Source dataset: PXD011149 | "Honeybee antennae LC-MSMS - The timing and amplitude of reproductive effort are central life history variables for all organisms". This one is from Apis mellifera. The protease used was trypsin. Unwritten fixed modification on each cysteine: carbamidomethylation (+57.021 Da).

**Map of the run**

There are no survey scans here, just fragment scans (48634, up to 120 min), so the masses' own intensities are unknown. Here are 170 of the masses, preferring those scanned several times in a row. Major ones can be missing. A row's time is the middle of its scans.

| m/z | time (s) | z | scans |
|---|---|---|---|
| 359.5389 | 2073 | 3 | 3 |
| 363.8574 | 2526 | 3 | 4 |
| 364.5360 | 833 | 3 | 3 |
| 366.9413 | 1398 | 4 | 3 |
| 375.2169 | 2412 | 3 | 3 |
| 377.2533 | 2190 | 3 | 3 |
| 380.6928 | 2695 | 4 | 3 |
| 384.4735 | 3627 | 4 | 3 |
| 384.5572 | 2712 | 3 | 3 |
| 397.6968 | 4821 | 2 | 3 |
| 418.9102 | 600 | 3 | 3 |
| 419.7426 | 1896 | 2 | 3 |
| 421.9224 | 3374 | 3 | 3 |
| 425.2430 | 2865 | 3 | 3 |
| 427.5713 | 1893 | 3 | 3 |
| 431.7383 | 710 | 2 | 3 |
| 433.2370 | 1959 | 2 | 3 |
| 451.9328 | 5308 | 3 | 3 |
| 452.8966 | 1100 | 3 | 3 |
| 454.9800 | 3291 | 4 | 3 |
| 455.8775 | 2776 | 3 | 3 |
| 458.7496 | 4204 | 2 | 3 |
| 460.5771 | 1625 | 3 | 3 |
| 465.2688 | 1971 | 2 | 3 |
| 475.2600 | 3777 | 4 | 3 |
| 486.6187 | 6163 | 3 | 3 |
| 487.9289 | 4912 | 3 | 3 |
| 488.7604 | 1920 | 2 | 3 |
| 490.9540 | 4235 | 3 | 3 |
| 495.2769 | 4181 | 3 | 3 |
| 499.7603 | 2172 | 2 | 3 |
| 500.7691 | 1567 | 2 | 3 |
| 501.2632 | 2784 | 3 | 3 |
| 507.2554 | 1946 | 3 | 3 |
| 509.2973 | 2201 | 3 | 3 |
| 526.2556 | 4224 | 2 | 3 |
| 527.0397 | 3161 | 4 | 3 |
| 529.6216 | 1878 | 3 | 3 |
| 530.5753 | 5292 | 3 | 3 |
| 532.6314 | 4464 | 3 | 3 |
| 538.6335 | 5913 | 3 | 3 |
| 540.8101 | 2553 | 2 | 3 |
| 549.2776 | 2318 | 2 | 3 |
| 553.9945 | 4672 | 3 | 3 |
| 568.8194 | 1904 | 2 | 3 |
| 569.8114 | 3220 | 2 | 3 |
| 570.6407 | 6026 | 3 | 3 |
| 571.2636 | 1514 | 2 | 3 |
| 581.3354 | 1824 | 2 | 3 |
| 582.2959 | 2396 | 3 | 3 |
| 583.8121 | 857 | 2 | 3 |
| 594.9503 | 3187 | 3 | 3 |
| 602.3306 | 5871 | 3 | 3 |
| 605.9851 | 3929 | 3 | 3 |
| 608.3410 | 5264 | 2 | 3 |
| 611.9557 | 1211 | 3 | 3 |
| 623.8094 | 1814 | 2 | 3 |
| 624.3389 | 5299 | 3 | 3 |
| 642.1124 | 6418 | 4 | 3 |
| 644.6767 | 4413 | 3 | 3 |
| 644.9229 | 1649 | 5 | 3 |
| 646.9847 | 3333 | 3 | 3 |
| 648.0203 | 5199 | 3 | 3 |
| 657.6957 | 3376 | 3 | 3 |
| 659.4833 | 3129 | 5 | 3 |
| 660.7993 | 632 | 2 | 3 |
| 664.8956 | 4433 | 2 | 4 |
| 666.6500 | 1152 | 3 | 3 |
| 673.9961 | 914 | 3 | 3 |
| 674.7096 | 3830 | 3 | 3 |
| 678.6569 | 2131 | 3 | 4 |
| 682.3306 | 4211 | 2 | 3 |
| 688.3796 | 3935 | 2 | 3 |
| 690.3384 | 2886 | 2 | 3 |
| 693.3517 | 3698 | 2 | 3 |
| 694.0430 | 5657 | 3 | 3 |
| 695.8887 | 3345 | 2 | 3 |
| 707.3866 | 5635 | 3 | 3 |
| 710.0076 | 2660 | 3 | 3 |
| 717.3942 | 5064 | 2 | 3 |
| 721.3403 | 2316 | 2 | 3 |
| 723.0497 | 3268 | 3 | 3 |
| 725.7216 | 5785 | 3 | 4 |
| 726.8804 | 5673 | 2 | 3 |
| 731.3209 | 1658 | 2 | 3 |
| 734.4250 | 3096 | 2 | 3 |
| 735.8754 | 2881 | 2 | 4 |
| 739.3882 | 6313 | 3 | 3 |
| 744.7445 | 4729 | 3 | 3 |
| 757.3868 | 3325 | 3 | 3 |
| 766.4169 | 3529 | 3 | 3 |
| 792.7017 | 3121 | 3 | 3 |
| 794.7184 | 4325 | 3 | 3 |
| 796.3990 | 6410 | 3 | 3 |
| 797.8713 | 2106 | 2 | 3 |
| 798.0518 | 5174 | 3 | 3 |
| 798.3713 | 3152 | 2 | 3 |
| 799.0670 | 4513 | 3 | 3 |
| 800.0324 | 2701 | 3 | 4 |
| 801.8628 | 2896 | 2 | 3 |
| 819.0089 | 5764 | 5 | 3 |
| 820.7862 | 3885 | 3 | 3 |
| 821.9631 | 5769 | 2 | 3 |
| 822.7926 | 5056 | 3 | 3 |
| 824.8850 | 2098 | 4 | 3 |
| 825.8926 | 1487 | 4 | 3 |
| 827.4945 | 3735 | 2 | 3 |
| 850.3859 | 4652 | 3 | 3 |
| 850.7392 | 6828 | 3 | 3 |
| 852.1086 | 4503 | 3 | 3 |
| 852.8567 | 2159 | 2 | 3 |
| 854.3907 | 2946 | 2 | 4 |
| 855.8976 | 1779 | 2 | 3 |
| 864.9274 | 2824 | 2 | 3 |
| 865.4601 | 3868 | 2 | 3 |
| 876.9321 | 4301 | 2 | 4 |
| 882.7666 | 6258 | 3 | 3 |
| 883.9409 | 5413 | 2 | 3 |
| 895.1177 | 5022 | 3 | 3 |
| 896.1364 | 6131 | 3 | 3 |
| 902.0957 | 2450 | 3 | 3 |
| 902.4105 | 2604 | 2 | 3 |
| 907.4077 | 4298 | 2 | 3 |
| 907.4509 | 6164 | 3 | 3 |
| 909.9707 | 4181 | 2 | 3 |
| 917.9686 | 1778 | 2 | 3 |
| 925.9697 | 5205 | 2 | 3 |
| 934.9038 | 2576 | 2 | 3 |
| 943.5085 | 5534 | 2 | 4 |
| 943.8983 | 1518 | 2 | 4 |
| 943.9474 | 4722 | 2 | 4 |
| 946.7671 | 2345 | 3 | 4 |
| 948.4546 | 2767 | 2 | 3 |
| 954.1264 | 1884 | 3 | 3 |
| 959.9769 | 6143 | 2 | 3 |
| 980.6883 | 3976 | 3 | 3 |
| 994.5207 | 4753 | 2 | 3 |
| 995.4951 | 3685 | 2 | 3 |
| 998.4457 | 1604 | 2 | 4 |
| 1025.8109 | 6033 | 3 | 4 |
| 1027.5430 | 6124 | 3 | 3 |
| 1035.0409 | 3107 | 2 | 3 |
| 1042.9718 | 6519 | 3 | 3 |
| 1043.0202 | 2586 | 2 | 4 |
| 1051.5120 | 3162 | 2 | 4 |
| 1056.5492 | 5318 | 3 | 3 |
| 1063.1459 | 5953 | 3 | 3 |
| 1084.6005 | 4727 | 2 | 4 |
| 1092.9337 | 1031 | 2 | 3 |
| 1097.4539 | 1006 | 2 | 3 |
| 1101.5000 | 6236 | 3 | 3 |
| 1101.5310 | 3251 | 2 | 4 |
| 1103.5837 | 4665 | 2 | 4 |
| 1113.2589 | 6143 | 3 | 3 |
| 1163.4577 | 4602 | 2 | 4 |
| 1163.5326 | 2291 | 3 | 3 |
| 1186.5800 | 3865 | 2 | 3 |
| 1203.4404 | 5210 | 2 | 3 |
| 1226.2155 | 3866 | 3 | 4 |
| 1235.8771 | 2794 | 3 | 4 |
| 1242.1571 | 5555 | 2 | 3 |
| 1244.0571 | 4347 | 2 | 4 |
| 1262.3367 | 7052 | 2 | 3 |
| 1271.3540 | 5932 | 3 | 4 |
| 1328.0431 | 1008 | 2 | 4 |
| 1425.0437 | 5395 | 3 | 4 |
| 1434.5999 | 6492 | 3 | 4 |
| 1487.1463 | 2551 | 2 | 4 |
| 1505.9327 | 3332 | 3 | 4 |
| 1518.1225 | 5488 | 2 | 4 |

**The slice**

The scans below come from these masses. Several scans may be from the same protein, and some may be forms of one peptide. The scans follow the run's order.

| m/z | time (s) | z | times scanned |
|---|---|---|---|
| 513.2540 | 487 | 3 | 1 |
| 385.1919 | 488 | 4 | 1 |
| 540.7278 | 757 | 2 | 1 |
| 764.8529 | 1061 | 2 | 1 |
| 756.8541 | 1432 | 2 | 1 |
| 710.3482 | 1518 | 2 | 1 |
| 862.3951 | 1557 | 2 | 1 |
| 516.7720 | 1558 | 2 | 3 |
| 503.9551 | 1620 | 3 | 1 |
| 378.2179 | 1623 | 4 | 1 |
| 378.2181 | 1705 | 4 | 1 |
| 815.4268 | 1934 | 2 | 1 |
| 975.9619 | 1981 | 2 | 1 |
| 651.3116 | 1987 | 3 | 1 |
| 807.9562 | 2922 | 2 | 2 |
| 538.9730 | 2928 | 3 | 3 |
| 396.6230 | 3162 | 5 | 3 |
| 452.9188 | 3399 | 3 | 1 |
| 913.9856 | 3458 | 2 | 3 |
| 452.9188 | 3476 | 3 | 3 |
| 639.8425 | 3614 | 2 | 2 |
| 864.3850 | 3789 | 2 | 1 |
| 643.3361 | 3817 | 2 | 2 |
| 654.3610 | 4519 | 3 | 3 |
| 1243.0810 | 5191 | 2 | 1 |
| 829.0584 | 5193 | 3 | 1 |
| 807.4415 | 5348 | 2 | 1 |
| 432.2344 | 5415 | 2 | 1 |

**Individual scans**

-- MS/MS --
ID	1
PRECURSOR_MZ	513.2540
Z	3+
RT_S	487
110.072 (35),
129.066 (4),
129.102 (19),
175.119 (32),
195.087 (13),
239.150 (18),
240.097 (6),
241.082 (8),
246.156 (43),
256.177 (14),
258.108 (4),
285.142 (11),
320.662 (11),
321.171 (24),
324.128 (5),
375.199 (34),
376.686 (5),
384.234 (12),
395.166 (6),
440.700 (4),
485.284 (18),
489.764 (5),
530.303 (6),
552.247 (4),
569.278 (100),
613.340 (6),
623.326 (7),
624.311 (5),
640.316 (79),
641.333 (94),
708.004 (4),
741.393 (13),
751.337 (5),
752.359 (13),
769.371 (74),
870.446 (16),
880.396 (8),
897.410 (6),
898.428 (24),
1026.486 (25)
Labelled peaks: y1 175.119, y2 246.156, y3 375.199, y5 569.278, y5++ 285.142, y6 640.316, y6++ 320.662, y7 769.371, y8 897.410, b2 256.177, b3 384.234, b5 641.333, b5++ 321.171, b7 898.428, b9 1026.486, y5-NH3 552.247, y7-H2O 751.337, y8-NH3 880.396, y8-NH3++ 440.700, b2-NH3 239.150, b5-H2O 623.326, b5-NH3 624.311, b6-NH3 752.359, b6-NH3++ 376.686, a5 613.340, a7 870.446, int. AG 129.066, int. GH 195.087, int. QE-H2O 240.097, int. QE 258.108, int. GHE 324.128, int. EAGH 395.166, immonium H 110.072
Possible sequences:
1) VRQEQQEAGHEAR	99%
Protein: Uncharacterized protein LOC725148 (725148, A0A7M7H0E8)

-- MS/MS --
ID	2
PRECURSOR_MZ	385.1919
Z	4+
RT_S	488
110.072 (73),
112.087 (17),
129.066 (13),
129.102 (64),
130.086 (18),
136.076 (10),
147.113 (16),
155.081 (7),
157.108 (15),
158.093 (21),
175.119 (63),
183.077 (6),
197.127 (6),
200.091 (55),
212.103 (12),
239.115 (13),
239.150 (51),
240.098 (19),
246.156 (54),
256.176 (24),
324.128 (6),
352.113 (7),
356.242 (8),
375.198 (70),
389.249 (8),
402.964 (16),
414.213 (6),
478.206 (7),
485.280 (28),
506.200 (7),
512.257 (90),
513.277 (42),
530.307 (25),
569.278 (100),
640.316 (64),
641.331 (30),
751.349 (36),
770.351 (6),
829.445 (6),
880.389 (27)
Same neutral mass as scan 1, at another charge and at about the same time. Shared peaks include that scan's b2, b5, y1, y2, y3, y5 and y6.
Labelled peaks: y1 175.119, y2 246.156, y3 375.198, y4 512.257, y5 569.278, y6 640.316, b2 256.176, b4 513.277, b5 641.331, y1-H2O 157.108, y1-NH3 158.093, y7-H2O 751.349, y8-NH3 880.389, b2-NH3 239.150, a3 356.242, a4 485.280, int. AG 129.066, int. GHE 324.128, immonium H 110.072, immonium R-NH3 112.087
Possible sequences:
1) VRQEQQEAGHEAR	99%
Protein: Uncharacterized protein LOC725148 (725148, A0A7M7H0E8)

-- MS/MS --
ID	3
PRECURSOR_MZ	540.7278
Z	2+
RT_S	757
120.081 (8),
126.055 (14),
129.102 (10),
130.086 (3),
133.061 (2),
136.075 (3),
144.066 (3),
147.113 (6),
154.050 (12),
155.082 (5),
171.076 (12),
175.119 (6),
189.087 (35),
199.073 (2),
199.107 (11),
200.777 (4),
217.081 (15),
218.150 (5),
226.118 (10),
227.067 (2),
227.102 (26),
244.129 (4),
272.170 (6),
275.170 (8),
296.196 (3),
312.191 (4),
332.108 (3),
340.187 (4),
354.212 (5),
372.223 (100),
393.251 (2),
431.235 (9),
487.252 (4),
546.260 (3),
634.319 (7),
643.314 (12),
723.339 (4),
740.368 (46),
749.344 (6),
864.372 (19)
Labelled peaks: y1 147.113, y2 218.150, y3 275.170, y4 372.223, y5 487.252, y5++ 244.129, y6 634.319, y7 749.344, y8 864.372, b2 217.081, b3 332.108, y1-H2O 129.102, y1-NH3 130.086, y4-H2O 354.212, b2-H2O 199.073, a2 189.087, int. PG 155.082, int. PGA 226.118, immonium F 120.081
Possible sequences:
1) SEDDFDPGAK	99%
Protein: Angiotensin-converting enzyme (LOC408536, A0A7M7IMZ9)

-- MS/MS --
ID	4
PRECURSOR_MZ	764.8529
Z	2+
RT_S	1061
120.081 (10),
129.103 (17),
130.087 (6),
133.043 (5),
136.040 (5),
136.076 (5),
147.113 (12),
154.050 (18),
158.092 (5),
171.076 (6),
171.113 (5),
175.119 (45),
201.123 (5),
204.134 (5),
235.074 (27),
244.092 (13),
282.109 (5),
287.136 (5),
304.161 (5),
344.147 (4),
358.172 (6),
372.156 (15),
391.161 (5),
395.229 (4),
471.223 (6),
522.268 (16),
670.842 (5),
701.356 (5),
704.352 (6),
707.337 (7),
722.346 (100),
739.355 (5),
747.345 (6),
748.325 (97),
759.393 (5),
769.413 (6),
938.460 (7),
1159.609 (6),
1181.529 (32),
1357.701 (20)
Labelled peaks: y1 147.113, y3 395.229, y6 739.355, y8 938.460, y11 1181.529, b2 235.074, y1-H2O 129.103, y1-NH3 130.087, y6-NH3 722.346, b2-CH4SO 171.076, int. GGE 244.092, immonium F 120.081
Possible sequences:
1) SM[Oxidation]IGGEQAETNTFK	90%
Protein: Uncharacterized protein LOC725148 (725148, A0A7M7H0E8)

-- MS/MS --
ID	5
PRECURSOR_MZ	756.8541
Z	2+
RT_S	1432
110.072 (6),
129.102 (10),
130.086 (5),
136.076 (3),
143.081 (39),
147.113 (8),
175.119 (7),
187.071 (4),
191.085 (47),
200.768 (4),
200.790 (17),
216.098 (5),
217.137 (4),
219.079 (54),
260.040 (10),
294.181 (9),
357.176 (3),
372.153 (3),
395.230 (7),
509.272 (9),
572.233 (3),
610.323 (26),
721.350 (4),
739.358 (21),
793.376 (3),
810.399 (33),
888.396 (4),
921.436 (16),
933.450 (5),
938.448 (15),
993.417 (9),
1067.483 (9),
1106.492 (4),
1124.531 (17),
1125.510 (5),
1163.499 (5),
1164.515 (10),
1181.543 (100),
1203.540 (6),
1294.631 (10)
Against scan 4, the neutral mass is about 16.00 Da lighter. Shared peaks include scan 4's y1, y3, y6, y8 and y11. Moved by the same mass: that scan's b2 to 219.079.
Labelled peaks: y1 147.113, y2 294.181, y3 395.230, y4 509.272, y5 610.323, y6 739.358, y7 810.399, y8 938.448, y10 1124.531, y11 1181.543, y12 1294.631, b2 219.079, y1-H2O 129.102, y1-NH3 130.086, y6-H2O 721.350, y7-NH3 793.376, y8-NH3 921.436, y11-NH3 1164.515, a2 191.085, int. GE 187.071, int. TN 216.098, int. IGGE 357.176, int. GGEQ 372.153
Possible sequences:
1) SMIGGEQAETNTFK	99%
Protein: Uncharacterized protein LOC725148 (725148, A0A7M7H0E8)

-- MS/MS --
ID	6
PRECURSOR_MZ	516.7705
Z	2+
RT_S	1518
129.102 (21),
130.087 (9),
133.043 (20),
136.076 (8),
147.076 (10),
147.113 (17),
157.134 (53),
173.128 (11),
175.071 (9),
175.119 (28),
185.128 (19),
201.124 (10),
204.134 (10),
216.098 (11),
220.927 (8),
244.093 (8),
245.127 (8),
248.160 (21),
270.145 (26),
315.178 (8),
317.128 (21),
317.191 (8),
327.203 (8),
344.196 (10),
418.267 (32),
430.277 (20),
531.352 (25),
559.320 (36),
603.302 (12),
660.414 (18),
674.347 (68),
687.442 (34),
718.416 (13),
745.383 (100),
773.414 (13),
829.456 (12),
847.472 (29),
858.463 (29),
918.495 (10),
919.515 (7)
Labelled peaks: y1 175.119, y3 317.191, y4 430.277, y5 559.320, y6 674.347, y7 745.383, y8 858.463, b2 175.071, b3-H2O 270.145, a2 147.076, int. LA-CO 157.134, int. SL-CO 173.128, int. LA 185.128, int. SL 201.124
Possible sequences:
1) SSLADEIAAR	99%
Protein: Uncharacterized protein LOC725148 (725148, A0A7M7H0E8)

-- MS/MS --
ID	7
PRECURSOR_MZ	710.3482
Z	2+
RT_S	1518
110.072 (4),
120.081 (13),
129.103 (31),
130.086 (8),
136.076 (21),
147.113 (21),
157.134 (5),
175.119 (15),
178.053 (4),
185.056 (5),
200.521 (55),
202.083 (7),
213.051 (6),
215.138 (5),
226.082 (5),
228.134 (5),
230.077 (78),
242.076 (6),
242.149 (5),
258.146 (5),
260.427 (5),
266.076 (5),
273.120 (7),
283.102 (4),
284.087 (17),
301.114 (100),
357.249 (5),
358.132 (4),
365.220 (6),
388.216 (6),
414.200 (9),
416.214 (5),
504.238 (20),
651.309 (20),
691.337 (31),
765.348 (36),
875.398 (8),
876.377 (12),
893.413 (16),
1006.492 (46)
Labelled peaks: y1 147.113, y4 504.238, y5 651.309, y6 765.348, y7 893.413, y8 1006.492, b2 230.077, b3 301.114, b4 414.200, y1-H2O 129.103, y1-NH3 130.086, y2-H2O 258.146, y7-H2O 875.398, y7-NH3 876.377, b2-NH3 213.051, b3-H2O 283.102, b3-NH3 284.087, a2 202.083, a3 273.120, int. IQ 242.149, immonium F 120.081
Possible sequences:
1) NDAIIQNFNNEK	99%
Protein: Transmembrane protein 53-A (552562, A0A7M7H1E8)

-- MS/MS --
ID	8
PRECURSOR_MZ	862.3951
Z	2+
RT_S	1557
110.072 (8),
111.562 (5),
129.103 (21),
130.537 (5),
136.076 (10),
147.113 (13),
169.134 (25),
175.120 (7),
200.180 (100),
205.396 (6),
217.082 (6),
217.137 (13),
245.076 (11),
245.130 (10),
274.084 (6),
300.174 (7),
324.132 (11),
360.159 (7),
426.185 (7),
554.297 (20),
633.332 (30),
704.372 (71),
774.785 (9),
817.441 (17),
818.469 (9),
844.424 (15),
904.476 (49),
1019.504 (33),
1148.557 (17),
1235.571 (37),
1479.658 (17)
Labelled peaks: y1 175.120, y7 633.332, y8 704.372, y9 817.441, y10 904.476, y11 1019.504, y12 1148.557, y13 1235.571, y15 1479.658, b2 245.130, b3 360.159, a2 217.137, int. ES 217.082, int. DE 245.076
Possible sequences:
1) LMDESEDSIAGSAAATR	99%
Protein: Uncharacterized protein LOC725148 (725148, A0A7M7H0E8)

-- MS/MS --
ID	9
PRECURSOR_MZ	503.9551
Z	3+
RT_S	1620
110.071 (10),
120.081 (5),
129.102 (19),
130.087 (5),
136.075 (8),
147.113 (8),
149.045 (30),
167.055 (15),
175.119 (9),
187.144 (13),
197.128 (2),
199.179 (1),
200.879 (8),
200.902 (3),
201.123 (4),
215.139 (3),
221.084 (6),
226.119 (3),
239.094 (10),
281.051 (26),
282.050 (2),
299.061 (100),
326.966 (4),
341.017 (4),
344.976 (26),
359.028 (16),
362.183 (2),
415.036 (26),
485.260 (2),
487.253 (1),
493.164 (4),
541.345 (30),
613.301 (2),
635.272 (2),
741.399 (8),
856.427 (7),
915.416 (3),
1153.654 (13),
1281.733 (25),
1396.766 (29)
Labelled peaks: y1 175.119, y5 541.345, y10 1153.654, y11 1281.733, y12 1396.766, b8++ 485.260, a2 201.123
Possible sequences:
1) IDKNNIRDPVIGR	90%
Protein: Angiotensin-converting enzyme (LOC408536, A0A7M7IMZ9)

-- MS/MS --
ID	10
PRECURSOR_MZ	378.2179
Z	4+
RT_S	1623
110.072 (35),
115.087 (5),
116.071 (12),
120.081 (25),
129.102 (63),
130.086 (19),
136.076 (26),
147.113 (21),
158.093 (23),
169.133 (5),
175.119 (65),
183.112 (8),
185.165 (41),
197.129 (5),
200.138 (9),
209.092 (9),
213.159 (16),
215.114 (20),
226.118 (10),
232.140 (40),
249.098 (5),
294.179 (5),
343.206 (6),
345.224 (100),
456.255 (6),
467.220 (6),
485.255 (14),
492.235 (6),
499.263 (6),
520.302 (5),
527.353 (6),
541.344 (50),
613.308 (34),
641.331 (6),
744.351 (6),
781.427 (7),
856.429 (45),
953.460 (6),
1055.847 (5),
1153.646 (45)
Same neutral mass as scan 9, at another charge and at about the same time. The peaks in common include scan 9's b8++, y1, y5 and y10.
Labelled peaks: y1 175.119, y2 232.140, y3 345.224, y5 541.344, y9++ 520.302, y10 1153.646, b8++ 485.255, y1-NH3 158.093, y2-NH3 215.114, int. PV-CO 169.133, int. VI-CO 185.165, int. PV 197.129, int. VI 213.159, int. NIRD 499.263
Possible sequences:
1) IDKNNIRDPVIGR	99%
Protein: Angiotensin-converting enzyme (LOC408536, A0A7M7IMZ9)

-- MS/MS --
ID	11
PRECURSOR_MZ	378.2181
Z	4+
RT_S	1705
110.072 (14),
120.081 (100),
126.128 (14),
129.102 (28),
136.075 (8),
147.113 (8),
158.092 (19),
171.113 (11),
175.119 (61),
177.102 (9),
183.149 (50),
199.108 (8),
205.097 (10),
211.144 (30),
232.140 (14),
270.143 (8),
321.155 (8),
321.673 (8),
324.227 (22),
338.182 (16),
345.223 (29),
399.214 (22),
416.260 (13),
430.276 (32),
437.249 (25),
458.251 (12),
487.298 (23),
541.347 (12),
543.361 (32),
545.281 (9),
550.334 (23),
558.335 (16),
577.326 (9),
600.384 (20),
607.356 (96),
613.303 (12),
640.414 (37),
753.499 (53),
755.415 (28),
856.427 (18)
The same precursor as scan 10. Shared peaks include scan 10's y1, y2, y3 and y5.
Labelled peaks: y1 175.119, y2 232.140, y3 345.223, y5 541.347, y10++ 577.326, y1-NH3 158.092
Possible sequences:
1) IDKNNIRDPVIGR	90%
Protein: Angiotensin-converting enzyme (LOC408536, A0A7M7IMZ9)

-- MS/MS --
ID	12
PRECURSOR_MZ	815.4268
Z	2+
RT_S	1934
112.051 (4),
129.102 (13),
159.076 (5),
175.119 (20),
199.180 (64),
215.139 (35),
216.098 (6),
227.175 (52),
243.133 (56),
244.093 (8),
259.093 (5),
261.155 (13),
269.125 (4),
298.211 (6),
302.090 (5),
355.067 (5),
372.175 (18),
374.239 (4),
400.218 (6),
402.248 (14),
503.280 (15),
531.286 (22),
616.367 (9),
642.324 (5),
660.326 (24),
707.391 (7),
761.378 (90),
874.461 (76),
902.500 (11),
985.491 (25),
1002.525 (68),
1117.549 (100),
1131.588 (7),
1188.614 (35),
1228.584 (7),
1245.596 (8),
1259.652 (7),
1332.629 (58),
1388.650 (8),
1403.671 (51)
Labelled peaks: y1 175.119, y3 402.248, y4 531.286, y5 660.326, y6 761.378, y7 874.461, y8 1002.525, y9 1117.549, y10 1245.596, y11 1332.629, y12 1403.671, b2 227.175, b3 298.211, b11 1228.584, y5-H2O 642.324, y8-NH3 985.491, a2 199.180, int. AS 159.076, int. LT 215.139, int. SQ 216.098, int. QD 244.093, int. EE 259.093, int. LASQ 400.218
Possible sequences:
1) LLASQDQLTEENIR	99%
Protein: Farnesyl pyrophosphate synthase-like isoform X1 (LOC107965814, A0A7M7SRE4)

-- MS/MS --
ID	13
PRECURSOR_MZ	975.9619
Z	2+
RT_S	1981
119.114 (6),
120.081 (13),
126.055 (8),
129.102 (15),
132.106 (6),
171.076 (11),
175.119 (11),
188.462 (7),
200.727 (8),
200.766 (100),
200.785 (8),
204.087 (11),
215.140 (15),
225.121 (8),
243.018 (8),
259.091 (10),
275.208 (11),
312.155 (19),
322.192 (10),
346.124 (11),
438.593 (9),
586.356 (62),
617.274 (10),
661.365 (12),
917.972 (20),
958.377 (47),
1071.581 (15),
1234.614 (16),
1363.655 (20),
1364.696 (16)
Labelled peaks: y2 275.208, y5 586.356, y9 1071.581, y10 1234.614, y11 1363.655, y1-H2O 129.102, b2-H2O 225.121, b3-H2O 312.155, a2 215.140, int. SEE 346.124
Possible sequences:
1) ELSEEEYNEELPDVKK	90%
Protein: Farnesyl pyrophosphate synthase-like isoform X1 (LOC107965814, A0A7M7SRE4)

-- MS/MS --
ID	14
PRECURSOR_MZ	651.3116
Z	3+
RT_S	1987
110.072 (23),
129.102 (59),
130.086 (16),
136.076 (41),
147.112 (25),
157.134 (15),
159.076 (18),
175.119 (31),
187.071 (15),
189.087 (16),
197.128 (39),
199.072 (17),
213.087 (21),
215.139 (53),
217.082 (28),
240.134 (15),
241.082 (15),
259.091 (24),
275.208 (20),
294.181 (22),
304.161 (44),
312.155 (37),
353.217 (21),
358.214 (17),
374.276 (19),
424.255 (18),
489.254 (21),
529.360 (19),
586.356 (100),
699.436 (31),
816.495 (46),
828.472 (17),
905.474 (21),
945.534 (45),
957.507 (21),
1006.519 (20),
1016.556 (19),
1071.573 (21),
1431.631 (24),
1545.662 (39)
Labelled peaks: y1 147.112, y2 275.208, y3 374.276, y5 586.356, y6 699.436, y7 828.472, y8 957.507, y9 1071.573, y1-H2O 129.102, y1-NH3 130.086, b3-H2O 312.155, a2 215.139, immonium Y 136.076
Possible sequences:
1) ELSEEEYNEELPDVKK selected as M+1	95%
2) ESLEEEYNEELPDVKK selected as M+1	5%
These differ by one swap of neighbours.
Protein: Farnesyl pyrophosphate synthase-like isoform X1 (LOC107965814, A0A7M7SRE4)

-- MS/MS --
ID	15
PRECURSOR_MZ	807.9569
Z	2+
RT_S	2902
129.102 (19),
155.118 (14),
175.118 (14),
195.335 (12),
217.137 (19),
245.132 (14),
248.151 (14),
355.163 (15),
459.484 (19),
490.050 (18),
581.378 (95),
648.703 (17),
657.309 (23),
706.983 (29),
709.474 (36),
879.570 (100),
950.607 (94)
Labelled peaks: y1 175.118, y5 581.378, y6 709.474, y8 879.570, y9 950.607, b2 245.132, a2 217.137
Possible sequences:
1) LMEQYAGIKPPVLR	90%
Protein: Angiotensin-converting enzyme (LOC408536, A0A7M7IMZ9)

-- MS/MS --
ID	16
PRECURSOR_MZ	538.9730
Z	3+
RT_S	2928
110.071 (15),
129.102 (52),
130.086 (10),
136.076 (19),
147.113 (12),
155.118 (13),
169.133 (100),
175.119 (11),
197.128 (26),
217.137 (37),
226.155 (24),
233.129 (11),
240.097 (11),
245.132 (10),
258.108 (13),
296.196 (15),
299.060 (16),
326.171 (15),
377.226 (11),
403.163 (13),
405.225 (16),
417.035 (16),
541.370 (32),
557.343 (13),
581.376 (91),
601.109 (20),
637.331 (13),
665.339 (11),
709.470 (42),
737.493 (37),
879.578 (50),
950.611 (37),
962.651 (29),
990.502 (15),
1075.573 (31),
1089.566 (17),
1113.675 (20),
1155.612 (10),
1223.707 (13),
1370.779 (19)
The same neutral mass as scan 15, in a different charge state and at about the same time. Shared peaks include scan 15's b2, y1, y5, y6, y8 and y9.
Labelled peaks: y1 175.119, y5 581.376, y6 709.470, y8 879.578, y9 950.611, y10 1113.675, y10++ 557.343, y12 1370.779, b2 245.132, a2 217.137, immonium Y 136.076
Possible sequences:
1) LMEQYAGIKPPVLR	99%
Protein: Angiotensin-converting enzyme (LOC408536, A0A7M7IMZ9)

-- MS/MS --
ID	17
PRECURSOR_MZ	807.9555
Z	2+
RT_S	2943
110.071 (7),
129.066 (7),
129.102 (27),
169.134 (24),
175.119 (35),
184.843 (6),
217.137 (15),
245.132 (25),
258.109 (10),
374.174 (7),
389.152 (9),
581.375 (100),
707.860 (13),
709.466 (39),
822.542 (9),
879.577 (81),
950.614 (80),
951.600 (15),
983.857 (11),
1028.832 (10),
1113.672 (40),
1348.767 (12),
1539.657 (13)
The same neutral mass as scan 16, in a different charge state and at about the same time. Shared peaks include scan 16's b2, y1, y5, y6, y8, y9 and y10.
Labelled peaks: y1 175.119, y5 581.375, y6 709.466, y7 822.542, y8 879.577, y9 950.614, y10 1113.672, b2 245.132, b3 374.174, a2 217.137, int. AG 129.066, int. EQ 258.109
Possible sequences:
1) LMEQYAGIKPPVLR	99%
Protein: Angiotensin-converting enzyme (LOC408536, A0A7M7IMZ9)

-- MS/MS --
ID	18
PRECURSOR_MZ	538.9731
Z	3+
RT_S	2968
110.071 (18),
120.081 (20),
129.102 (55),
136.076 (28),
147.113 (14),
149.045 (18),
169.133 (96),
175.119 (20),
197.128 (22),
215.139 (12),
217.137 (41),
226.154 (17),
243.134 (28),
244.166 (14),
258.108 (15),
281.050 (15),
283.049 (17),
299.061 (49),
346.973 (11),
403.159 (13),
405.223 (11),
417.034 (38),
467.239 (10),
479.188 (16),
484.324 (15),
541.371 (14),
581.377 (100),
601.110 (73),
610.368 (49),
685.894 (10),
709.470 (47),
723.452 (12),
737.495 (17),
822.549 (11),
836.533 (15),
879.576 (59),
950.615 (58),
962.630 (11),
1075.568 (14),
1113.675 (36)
The same precursor as scan 16. Shared peaks include that scan's y1, y5, y6, y8, y9 and y10.
Labelled peaks: y1 175.119, y4 484.324, y5 581.377, y6 709.470, y7 822.549, y8 879.576, y9 950.615, y10 1113.675, y12++ 685.894, a2 217.137, immonium Y 136.076
Possible sequences:
1) LMEQYAGIKPPVLR	99%
Protein: Angiotensin-converting enzyme (LOC408536, A0A7M7IMZ9)

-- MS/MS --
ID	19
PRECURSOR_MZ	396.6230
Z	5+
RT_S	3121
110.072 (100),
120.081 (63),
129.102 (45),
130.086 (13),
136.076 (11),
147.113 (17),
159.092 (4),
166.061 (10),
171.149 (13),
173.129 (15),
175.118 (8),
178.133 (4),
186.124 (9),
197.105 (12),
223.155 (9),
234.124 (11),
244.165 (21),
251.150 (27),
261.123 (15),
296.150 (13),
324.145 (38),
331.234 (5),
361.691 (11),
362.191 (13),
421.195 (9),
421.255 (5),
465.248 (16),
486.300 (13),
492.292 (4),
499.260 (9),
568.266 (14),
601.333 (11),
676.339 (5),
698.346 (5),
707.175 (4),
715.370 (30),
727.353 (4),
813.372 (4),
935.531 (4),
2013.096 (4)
Labelled peaks: y1 147.113, y3 331.234, y8 935.531, y1-H2O 129.102, y1-NH3 130.086, int. PQHEIA 676.339, immonium H 110.072, immonium Y 136.076
Possible sequences:
1) VIHPYLPSHPQHEIAIK	50%
2) something unlisted	50%
Protein: cystathionine gamma-lyase (412460, A0A7M7LNL1), if the peptide is right
Another precursor seems to contribute: HWPFTVVNDGGKPK, 4+, precursor 396.21. Ions: y2 244.165, b2 324.145, b3 421.195, y5 486.300, b4 568.266, y6 601.333, y7 715.370

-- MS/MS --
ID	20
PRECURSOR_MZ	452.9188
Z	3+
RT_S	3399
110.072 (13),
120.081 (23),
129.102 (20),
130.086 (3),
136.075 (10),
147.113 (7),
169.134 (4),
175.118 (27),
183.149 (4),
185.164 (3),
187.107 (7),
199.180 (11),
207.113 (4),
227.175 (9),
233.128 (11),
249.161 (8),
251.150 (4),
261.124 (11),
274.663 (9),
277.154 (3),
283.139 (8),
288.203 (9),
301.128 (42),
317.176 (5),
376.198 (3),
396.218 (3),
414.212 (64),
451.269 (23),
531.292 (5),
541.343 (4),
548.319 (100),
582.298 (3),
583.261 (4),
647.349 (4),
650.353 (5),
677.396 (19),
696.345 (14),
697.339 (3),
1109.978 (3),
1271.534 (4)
Labelled peaks: y1 175.118, y2 288.203, y3 451.269, y4 548.319, y4++ 274.663, b2 301.128, b3 414.212, b5 582.298, b6 696.345, y4-NH3 531.292, int. PY-CO 233.128, int. YI-CO 249.161, int. HI 251.150, int. PY 261.124, int. YI 277.154, int. PAN 283.139, immonium H 110.072, immonium Y 136.075
Possible sequences:
1) YHIPANIPYIR	99%
Protein: Angiotensin-converting enzyme (LOC408536, A0A7M7IMZ9)

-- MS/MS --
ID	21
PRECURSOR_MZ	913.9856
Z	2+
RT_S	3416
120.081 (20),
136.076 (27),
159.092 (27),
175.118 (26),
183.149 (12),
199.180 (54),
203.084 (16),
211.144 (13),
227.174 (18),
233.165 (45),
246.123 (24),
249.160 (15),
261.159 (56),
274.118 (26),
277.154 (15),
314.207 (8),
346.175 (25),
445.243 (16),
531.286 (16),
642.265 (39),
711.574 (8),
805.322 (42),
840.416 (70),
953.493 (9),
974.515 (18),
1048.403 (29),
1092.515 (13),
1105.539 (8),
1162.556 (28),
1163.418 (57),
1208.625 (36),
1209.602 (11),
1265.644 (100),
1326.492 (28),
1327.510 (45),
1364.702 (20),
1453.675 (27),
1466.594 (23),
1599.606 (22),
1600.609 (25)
Labelled peaks: y1 175.118, y4 531.286, y7 840.416, y8 953.493, y11 1208.625, y12 1265.644, y13 1364.702, b2 277.154, b3-H2O 346.175, b4-H2O 445.243, a2 249.160, immonium Y 136.076
Possible sequences:
1) YLSVVGPSALPPDQLDR	99%
Protein: Angiotensin-converting enzyme (LOC408536, A0A7M7IMZ9)
Another precursor seems to contribute: LISWYDNEYGYSCR, 2+, precursor 913.40. Ions: b2 227.174, b3 314.207, y5 642.265, y6 805.322, y10 1326.492, y12 1599.606

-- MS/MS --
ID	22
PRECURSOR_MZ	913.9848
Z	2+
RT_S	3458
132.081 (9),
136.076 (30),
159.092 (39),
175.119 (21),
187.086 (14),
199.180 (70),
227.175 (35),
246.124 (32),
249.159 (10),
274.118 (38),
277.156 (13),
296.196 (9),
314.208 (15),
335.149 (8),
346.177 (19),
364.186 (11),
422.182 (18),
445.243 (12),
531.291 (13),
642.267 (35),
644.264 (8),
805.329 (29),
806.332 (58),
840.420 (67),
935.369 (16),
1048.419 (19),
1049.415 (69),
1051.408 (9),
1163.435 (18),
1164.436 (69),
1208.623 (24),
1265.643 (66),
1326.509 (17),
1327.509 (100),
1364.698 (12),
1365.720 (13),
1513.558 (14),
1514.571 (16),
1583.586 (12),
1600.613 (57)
Same precursor as scan 21. Shared peaks include scan 21's b2, y1, y4, y7, y11, y12 and y13.
Labelled peaks: y1 175.119, y4 531.291, y7 840.420, y11 1208.623, y12 1265.643, y13 1364.698, b2 277.156, b3 364.186, b3-H2O 346.177, b4-H2O 445.243, a2 249.159, immonium Y 136.076
Possible sequences:
1) YLSVVGPSALPPDQLDR	99%
Protein: Angiotensin-converting enzyme (LOC408536, A0A7M7IMZ9)
Another precursor seems to contribute: LISWYDNEYGYSCR, 2+, precursor 913.40. Ions: b2 227.175, b3 314.208, y2 335.149, y3 422.182, y5 642.267, y6 805.329, y8 1048.419, y9 1163.435, y10 1326.509

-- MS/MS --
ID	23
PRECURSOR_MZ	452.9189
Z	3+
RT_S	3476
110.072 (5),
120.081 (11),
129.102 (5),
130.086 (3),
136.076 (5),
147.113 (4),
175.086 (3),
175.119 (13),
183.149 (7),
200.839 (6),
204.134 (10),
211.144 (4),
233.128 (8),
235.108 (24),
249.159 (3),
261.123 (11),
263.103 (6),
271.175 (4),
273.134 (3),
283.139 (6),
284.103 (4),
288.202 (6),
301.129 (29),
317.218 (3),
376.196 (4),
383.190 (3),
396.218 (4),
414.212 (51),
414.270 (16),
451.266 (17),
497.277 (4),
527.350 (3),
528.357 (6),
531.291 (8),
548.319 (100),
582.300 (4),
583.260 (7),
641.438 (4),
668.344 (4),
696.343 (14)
The same precursor as scan 20. Shared peaks include scan 20's b2, b3, b5, b6, y1, y2, y3 and y4.
Labelled peaks: y1 175.119, y2 288.202, y3 451.266, y4 548.319, b2 301.129, b3 414.212, b5 582.300, b6 696.343, y2-NH3 271.175, y4-NH3 531.291, b7-H2O++ 396.218, a2 273.134, int. IP-CO 183.149, int. IP 211.144, int. PY-CO 233.128, int. PY 261.123, int. PAN 283.139, immonium H 110.072, immonium Y 136.076
Possible sequences:
1) YHIPANIPYIR	99%
Protein: Angiotensin-converting enzyme (LOC408536, A0A7M7IMZ9)

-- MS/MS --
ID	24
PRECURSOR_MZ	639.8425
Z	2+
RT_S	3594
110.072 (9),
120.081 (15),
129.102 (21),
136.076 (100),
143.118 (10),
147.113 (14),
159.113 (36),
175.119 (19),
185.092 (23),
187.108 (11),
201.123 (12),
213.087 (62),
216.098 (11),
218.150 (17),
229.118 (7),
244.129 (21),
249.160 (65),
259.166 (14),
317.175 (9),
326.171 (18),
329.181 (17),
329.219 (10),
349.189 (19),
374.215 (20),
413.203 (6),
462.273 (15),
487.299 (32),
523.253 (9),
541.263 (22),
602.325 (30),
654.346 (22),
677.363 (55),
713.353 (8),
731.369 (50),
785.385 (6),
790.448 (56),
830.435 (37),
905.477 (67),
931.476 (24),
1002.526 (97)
Labelled peaks: y1 147.113, y2 218.150, y3 349.189, y4 462.273, y6 677.363, y7 790.448, y8 905.477, y9 1002.526, b5 602.325, y1-H2O 129.102, y2-NH3 201.123, a2 249.160, int. PD-CO 185.092, int. PD 213.087, int. SQ 216.098, int. DI 229.118, int. PDI 326.171, int. ISQ 329.181, int. PDIS 413.203, int. PDISQ 541.263, int. PDISQI 654.346, immonium Y 136.076
Possible sequences:
1) LYPDISQIMAK	99%
Protein: Angiotensin-converting enzyme (LOC408536, A0A7M7IMZ9)

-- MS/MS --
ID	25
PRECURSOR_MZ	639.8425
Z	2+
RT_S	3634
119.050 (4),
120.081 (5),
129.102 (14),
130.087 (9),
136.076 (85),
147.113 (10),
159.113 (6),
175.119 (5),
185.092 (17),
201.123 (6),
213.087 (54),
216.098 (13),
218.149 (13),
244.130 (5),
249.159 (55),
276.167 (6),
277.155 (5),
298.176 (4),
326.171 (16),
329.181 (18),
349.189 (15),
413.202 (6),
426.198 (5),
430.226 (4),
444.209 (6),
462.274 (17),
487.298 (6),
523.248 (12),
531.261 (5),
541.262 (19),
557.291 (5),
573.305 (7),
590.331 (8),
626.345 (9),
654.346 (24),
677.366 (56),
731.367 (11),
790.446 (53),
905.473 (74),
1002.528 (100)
Same precursor as scan 24. The peaks in common include scan 24's y1, y2, y3, y4, y6, y7, y8 and y9.
Labelled peaks: y1 147.113, y2 218.149, y3 349.189, y4 462.274, y5 590.331, y6 677.366, y7 790.446, y8 905.473, y9 1002.528, b2 277.155, y1-H2O 129.102, y1-NH3 130.087, y2-NH3 201.123, y5-NH3 573.305, a2 249.159, int. PD-CO 185.092, int. PD 213.087, int. SQ 216.098, int. PDI 326.171, int. ISQ 329.181, int. PDIS 413.202, int. DISQ 444.209, int. PDISQ 541.262, int. PDISQI 654.346, immonium Y 136.076
Possible sequences:
1) LYPDISQIMAK	99%
Protein: Angiotensin-converting enzyme (LOC408536, A0A7M7IMZ9)

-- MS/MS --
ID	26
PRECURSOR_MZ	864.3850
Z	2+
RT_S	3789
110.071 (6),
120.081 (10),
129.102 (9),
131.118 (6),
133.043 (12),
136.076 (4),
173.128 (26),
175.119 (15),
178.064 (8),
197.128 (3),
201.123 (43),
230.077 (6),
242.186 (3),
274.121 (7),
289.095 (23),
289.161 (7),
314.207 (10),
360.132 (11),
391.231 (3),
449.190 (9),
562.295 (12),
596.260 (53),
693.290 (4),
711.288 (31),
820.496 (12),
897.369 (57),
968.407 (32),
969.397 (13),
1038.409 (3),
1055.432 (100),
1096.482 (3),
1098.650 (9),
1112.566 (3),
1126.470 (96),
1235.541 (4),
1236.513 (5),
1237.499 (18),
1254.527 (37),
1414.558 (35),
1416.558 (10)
Labelled peaks: y1 175.119, y2 289.161, y3 449.190, y4 596.260, y5 711.288, y6 897.369, y7 968.407, y8 1055.432, y9 1126.470, y10 1254.527, y11 1414.558, b2 201.123, b3 314.207, y8-NH3 1038.409, y10-H2O 1236.513, y10-NH3 1237.499, a2 173.128, int. IC 274.121, int. CQ 289.095, int. CQA 360.132, immonium F 120.081, immonium C(cam) 133.043
Possible sequences:
1) SLICQASAWDFCNR	99%
Protein: Angiotensin-converting enzyme (LOC408536, A0A7M7IMZ9)

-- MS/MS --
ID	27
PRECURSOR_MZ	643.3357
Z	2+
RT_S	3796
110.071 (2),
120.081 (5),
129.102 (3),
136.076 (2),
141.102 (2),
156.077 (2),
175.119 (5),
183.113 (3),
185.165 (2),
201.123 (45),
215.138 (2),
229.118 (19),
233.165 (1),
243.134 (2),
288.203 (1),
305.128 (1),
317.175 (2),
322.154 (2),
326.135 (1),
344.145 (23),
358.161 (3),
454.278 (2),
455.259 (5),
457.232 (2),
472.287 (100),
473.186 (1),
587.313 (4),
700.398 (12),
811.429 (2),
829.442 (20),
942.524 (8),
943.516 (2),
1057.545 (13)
Labelled peaks: y1 175.119, y2 288.203, y4 472.287, y5 587.313, y6 700.398, y7 829.442, y8 942.524, y9 1057.545, b2 229.118, b3 344.145, b4 457.232, y4-H2O 454.278, y4-NH3 455.259, y7-H2O 811.429, b3-H2O 326.135, a2 201.123, int. LE-CO 215.138, int. LE 243.134, int. DLE 358.161
Possible sequences:
1) DLDLELDPSIR	99%
Protein: Uncharacterized protein LOC725148 (725148, A0A7M7H0E8)

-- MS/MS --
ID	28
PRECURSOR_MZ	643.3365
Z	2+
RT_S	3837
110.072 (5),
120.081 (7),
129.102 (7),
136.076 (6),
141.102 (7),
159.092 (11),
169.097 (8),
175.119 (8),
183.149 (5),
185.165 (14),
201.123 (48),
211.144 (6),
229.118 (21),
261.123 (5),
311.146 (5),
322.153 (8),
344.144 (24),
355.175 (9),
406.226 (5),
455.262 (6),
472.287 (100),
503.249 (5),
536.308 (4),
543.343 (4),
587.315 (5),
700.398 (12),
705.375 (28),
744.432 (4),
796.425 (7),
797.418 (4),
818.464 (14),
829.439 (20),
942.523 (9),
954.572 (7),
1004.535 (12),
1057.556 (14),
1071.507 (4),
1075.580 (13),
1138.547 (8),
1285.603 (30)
Same precursor as scan 27. The peaks in common include scan 27's b3, y1, y4, y5, y6, y7, y8 and y9.
Labelled peaks: y1 175.119, y4 472.287, y5 587.315, y6 700.398, y7 829.439, y8 942.523, y9 1057.556, b2 229.118, b3 344.144, y4-NH3 455.262, a2 201.123
Possible sequences:
1) DLDLELDPSIR	99%
Protein: Uncharacterized protein LOC725148 (725148, A0A7M7H0E8)
Another precursor seems to contribute: IPAWIGELSATK, 2+, precursor 643.36. Ions: b2 211.144, y7 705.375, y8 818.464, y9 1004.535, y10 1075.580

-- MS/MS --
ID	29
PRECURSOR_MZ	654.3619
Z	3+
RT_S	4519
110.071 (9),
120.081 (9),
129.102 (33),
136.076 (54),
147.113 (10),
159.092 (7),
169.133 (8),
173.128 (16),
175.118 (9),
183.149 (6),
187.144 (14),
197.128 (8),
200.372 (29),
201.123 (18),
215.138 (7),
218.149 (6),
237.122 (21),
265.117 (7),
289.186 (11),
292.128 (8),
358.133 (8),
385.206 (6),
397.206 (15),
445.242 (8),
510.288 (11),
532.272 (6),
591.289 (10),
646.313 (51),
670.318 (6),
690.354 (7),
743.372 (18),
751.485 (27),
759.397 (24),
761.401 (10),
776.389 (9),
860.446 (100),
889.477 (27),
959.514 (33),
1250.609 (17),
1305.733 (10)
Labelled peaks: y1 147.113, y2 218.149, y3 289.186, y5 532.272, y6 646.313, y7 759.397, y8 860.446, y9 959.514, b7 889.477, b7++ 445.242, y1-H2O 129.102, y2-NH3 201.123, int. TL-CO 187.144, int. TL-H2O 197.128, int. TL 215.138, int. YQ 292.128, int. NNE 358.133, immonium Y 136.076
Possible sequences:
1) IKDLYQQLVTLNNEAAK	99%
Protein: Angiotensin-converting enzyme (LOC408536, A0A7M7IMZ9)

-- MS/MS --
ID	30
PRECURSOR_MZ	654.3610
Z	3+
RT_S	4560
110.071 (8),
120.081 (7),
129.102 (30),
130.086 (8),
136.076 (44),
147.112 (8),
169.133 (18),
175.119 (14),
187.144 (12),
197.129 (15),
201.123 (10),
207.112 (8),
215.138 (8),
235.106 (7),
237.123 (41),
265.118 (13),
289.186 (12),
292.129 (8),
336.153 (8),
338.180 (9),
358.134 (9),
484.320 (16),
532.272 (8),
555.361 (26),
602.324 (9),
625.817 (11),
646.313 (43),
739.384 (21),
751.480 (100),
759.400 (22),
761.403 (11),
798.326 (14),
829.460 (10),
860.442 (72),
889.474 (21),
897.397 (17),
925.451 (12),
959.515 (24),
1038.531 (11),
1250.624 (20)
Same precursor as scan 29. The peaks in common include that scan's b7, y1, y3, y5, y6, y7, y8 and y9.
Labelled peaks: y1 147.112, y3 289.186, y5 532.272, y6 646.313, y7 759.400, y8 860.442, y9 959.515, b7 889.474, y1-H2O 129.102, y1-NH3 130.086, y2-NH3 201.123, int. NNE 358.134, immonium Y 136.076
Possible sequences:
1) IKDLYQQLVTLNNEAAK	99%
Protein: Angiotensin-converting enzyme (LOC408536, A0A7M7IMZ9)

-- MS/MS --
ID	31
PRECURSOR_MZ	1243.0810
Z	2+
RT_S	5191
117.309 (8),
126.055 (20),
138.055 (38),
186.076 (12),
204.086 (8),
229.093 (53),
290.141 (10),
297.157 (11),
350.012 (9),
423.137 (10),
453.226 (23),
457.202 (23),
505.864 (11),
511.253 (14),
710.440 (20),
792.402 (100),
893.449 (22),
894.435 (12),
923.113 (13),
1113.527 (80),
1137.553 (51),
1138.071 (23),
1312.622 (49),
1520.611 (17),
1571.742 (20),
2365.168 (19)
Labelled peaks: y3 453.226, y6 792.402, y7 893.449, y9 1113.527, y11 1312.622, y13 1571.742, b2 229.093, b4 457.202
Possible sequences:
1) NNLDVTQEMQAQGYTPIEMFR	90%
Protein: Angiotensin-converting enzyme (LOC408536, A0A7M7IMZ9)

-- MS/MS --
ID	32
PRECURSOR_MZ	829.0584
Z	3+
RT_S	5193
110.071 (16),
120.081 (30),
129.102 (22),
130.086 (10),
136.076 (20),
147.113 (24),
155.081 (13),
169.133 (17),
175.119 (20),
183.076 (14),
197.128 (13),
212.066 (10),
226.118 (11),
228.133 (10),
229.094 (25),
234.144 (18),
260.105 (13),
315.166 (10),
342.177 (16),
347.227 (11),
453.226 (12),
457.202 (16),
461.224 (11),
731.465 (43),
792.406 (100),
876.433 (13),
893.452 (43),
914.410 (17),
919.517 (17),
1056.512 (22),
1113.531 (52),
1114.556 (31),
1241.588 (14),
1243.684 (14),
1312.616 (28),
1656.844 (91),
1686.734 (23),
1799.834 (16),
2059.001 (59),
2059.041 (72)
Same neutral mass as scan 31, at another charge and at about the same time. Shared peaks include scan 31's b2, b4, y3, y6, y7, y9 and y11.
Labelled peaks: y1 175.119, y3 453.226, y6 792.406, y7 893.452, y8 1056.512, y9 1113.531, y10 1241.588, y11 1312.616, b2 229.094, b3 342.177, b4 457.202, b8 914.410, y7-NH3 876.433, b2-NH3 212.066, int. NL 228.133, int. MQ 260.105, immonium F 120.081, immonium Y 136.076
Possible sequences:
1) NNLDVTQEMQAQGYTPIEMFR	99%
Protein: Angiotensin-converting enzyme (LOC408536, A0A7M7IMZ9)

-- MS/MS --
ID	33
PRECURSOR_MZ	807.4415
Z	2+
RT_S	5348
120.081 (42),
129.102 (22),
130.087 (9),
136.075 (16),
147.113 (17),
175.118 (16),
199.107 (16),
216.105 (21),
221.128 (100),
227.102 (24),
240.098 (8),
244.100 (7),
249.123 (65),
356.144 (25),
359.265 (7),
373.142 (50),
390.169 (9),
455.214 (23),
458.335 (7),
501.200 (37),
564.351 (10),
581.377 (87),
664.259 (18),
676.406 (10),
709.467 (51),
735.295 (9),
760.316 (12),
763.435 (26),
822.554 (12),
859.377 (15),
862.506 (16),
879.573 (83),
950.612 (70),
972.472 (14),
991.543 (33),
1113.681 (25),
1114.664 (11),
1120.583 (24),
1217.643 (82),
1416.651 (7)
Relative to scan 17, this peptide measures about 1.03 Da lighter. Shared peaks include scan 17's y1, y5, y6, y7, y8, y9 and y10.
Labelled peaks: y1 175.118, y5 581.377, y6 709.467, y7 822.554, y8 879.573, y9 950.612, y10 1113.681, b3 390.169, b4 501.200, b5 664.259, b6 735.295, y5-NH3 564.351, immonium Y 136.075
Possible sequences:
1) LM[Oxidation]EQ[Ammonia-loss]YAGIKPPVLR	65%
2) something unlisted	35%
Protein: Angiotensin-converting enzyme (LOC408536, A0A7M7IMZ9), if the peptide is right

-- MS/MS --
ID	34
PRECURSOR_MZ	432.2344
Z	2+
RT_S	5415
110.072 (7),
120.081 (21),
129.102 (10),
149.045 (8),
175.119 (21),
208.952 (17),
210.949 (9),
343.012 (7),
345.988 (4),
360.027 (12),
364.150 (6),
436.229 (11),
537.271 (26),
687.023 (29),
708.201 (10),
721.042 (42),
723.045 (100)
Labelled peaks: none
Possible sequences: unknown

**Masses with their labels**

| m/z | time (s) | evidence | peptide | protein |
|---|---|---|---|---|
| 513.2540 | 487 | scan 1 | VRQEQQEAGHEAR | Uncharacterized protein LOC725148 (A0A7M7H0E8) |
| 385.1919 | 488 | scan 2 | VRQEQQEAGHEAR | Uncharacterized protein LOC725148 (A0A7M7H0E8) |
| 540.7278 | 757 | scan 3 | SEDDFDPGAK | Angiotensin-converting enzyme (A0A7M7IMZ9) |
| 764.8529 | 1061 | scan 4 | SM[Oxidation]IGGEQAETNTFK | Uncharacterized protein LOC725148 (A0A7M7H0E8) |
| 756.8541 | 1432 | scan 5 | SMIGGEQAETNTFK | Uncharacterized protein LOC725148 (A0A7M7H0E8) |
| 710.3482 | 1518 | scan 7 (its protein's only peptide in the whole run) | NDAIIQNFNNEK | Transmembrane protein 53-A (A0A7M7H1E8) (rests on one peptide) |
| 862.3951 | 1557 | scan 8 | LMDESEDSIAGSAAATR | Uncharacterized protein LOC725148 (A0A7M7H0E8) |
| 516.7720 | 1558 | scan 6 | SSLADEIAAR | Uncharacterized protein LOC725148 (A0A7M7H0E8) |
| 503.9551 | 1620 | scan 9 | IDKNNIRDPVIGR | Angiotensin-converting enzyme (A0A7M7IMZ9) |
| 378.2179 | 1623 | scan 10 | IDKNNIRDPVIGR | Angiotensin-converting enzyme (A0A7M7IMZ9) |
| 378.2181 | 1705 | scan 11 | IDKNNIRDPVIGR | Angiotensin-converting enzyme (A0A7M7IMZ9) |
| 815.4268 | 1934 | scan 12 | LLASQDQLTEENIR | Farnesyl pyrophosphate synthase-like isoform X1 (A0A7M7SRE4) |
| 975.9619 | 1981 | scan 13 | ELSEEEYNEELPDVKK | Farnesyl pyrophosphate synthase-like isoform X1 (A0A7M7SRE4) |
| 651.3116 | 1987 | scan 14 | ELSEEEYNEELPDVKK selected as M+1 | Farnesyl pyrophosphate synthase-like isoform X1 (A0A7M7SRE4) |
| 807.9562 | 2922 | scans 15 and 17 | LMEQYAGIKPPVLR | Angiotensin-converting enzyme (A0A7M7IMZ9) |
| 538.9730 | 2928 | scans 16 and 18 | LMEQYAGIKPPVLR | Angiotensin-converting enzyme (A0A7M7IMZ9) |
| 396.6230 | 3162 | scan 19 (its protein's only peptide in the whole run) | VIHPYLPSHPQHEIAIK (uncertain) | cystathionine gamma-lyase (A0A7M7LNL1), if the peptide is right (rests on one peptide) |
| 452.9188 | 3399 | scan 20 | YHIPANIPYIR | Angiotensin-converting enzyme (A0A7M7IMZ9) |
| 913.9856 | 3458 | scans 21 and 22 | YLSVVGPSALPPDQLDR | Angiotensin-converting enzyme (A0A7M7IMZ9) |
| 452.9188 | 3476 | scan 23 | YHIPANIPYIR | Angiotensin-converting enzyme (A0A7M7IMZ9) |
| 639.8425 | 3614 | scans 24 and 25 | LYPDISQIMAK | Angiotensin-converting enzyme (A0A7M7IMZ9) |
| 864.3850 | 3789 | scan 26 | SLICQASAWDFCNR | Angiotensin-converting enzyme (A0A7M7IMZ9) |
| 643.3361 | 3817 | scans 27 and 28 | DLDLELDPSIR | Uncharacterized protein LOC725148 (A0A7M7H0E8) |
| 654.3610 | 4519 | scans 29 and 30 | IKDLYQQLVTLNNEAAK | Angiotensin-converting enzyme (A0A7M7IMZ9) |
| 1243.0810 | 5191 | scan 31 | NNLDVTQEMQAQGYTPIEMFR | Angiotensin-converting enzyme (A0A7M7IMZ9) |
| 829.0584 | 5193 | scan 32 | NNLDVTQEMQAQGYTPIEMFR | Angiotensin-converting enzyme (A0A7M7IMZ9) |
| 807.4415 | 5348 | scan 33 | LM[Oxidation]EQ[Ammonia-loss]YAGIKPPVLR (uncertain) | Angiotensin-converting enzyme (A0A7M7IMZ9), if the peptide is right |
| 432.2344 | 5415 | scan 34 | unknown | - |

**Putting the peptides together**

- Scans 1, 2, 4, 5, 6, 8, 27 and 28: 5 peptides of Uncharacterized protein LOC725148 (725148, A0A7M7H0E8). These scans cover residues 47-56, 76-86, 163-175, 180-193 and 217-233 of its 301 residues.
- Scans 3, 9, 10, 11, 15, 16, 17, 18, 20, 21, 22, 23, 24, 25, 26, 29, 30, 31 and 32: 9 peptides of Angiotensin-converting enzyme (LOC408536, A0A7M7IMZ9). These scans cover residues 111-123, 127-143, 173-183, 205-221, 309-329, 360-373 and 499-533 of its 684 residues. Scan 33 may belong here too.
- Scans 12, 13 and 14: 2 peptides of Farnesyl pyrophosphate synthase-like isoform X1 (LOC107965814, A0A7M7SRE4). These scans cover residues 90-105 and 132-145 of its 418 residues.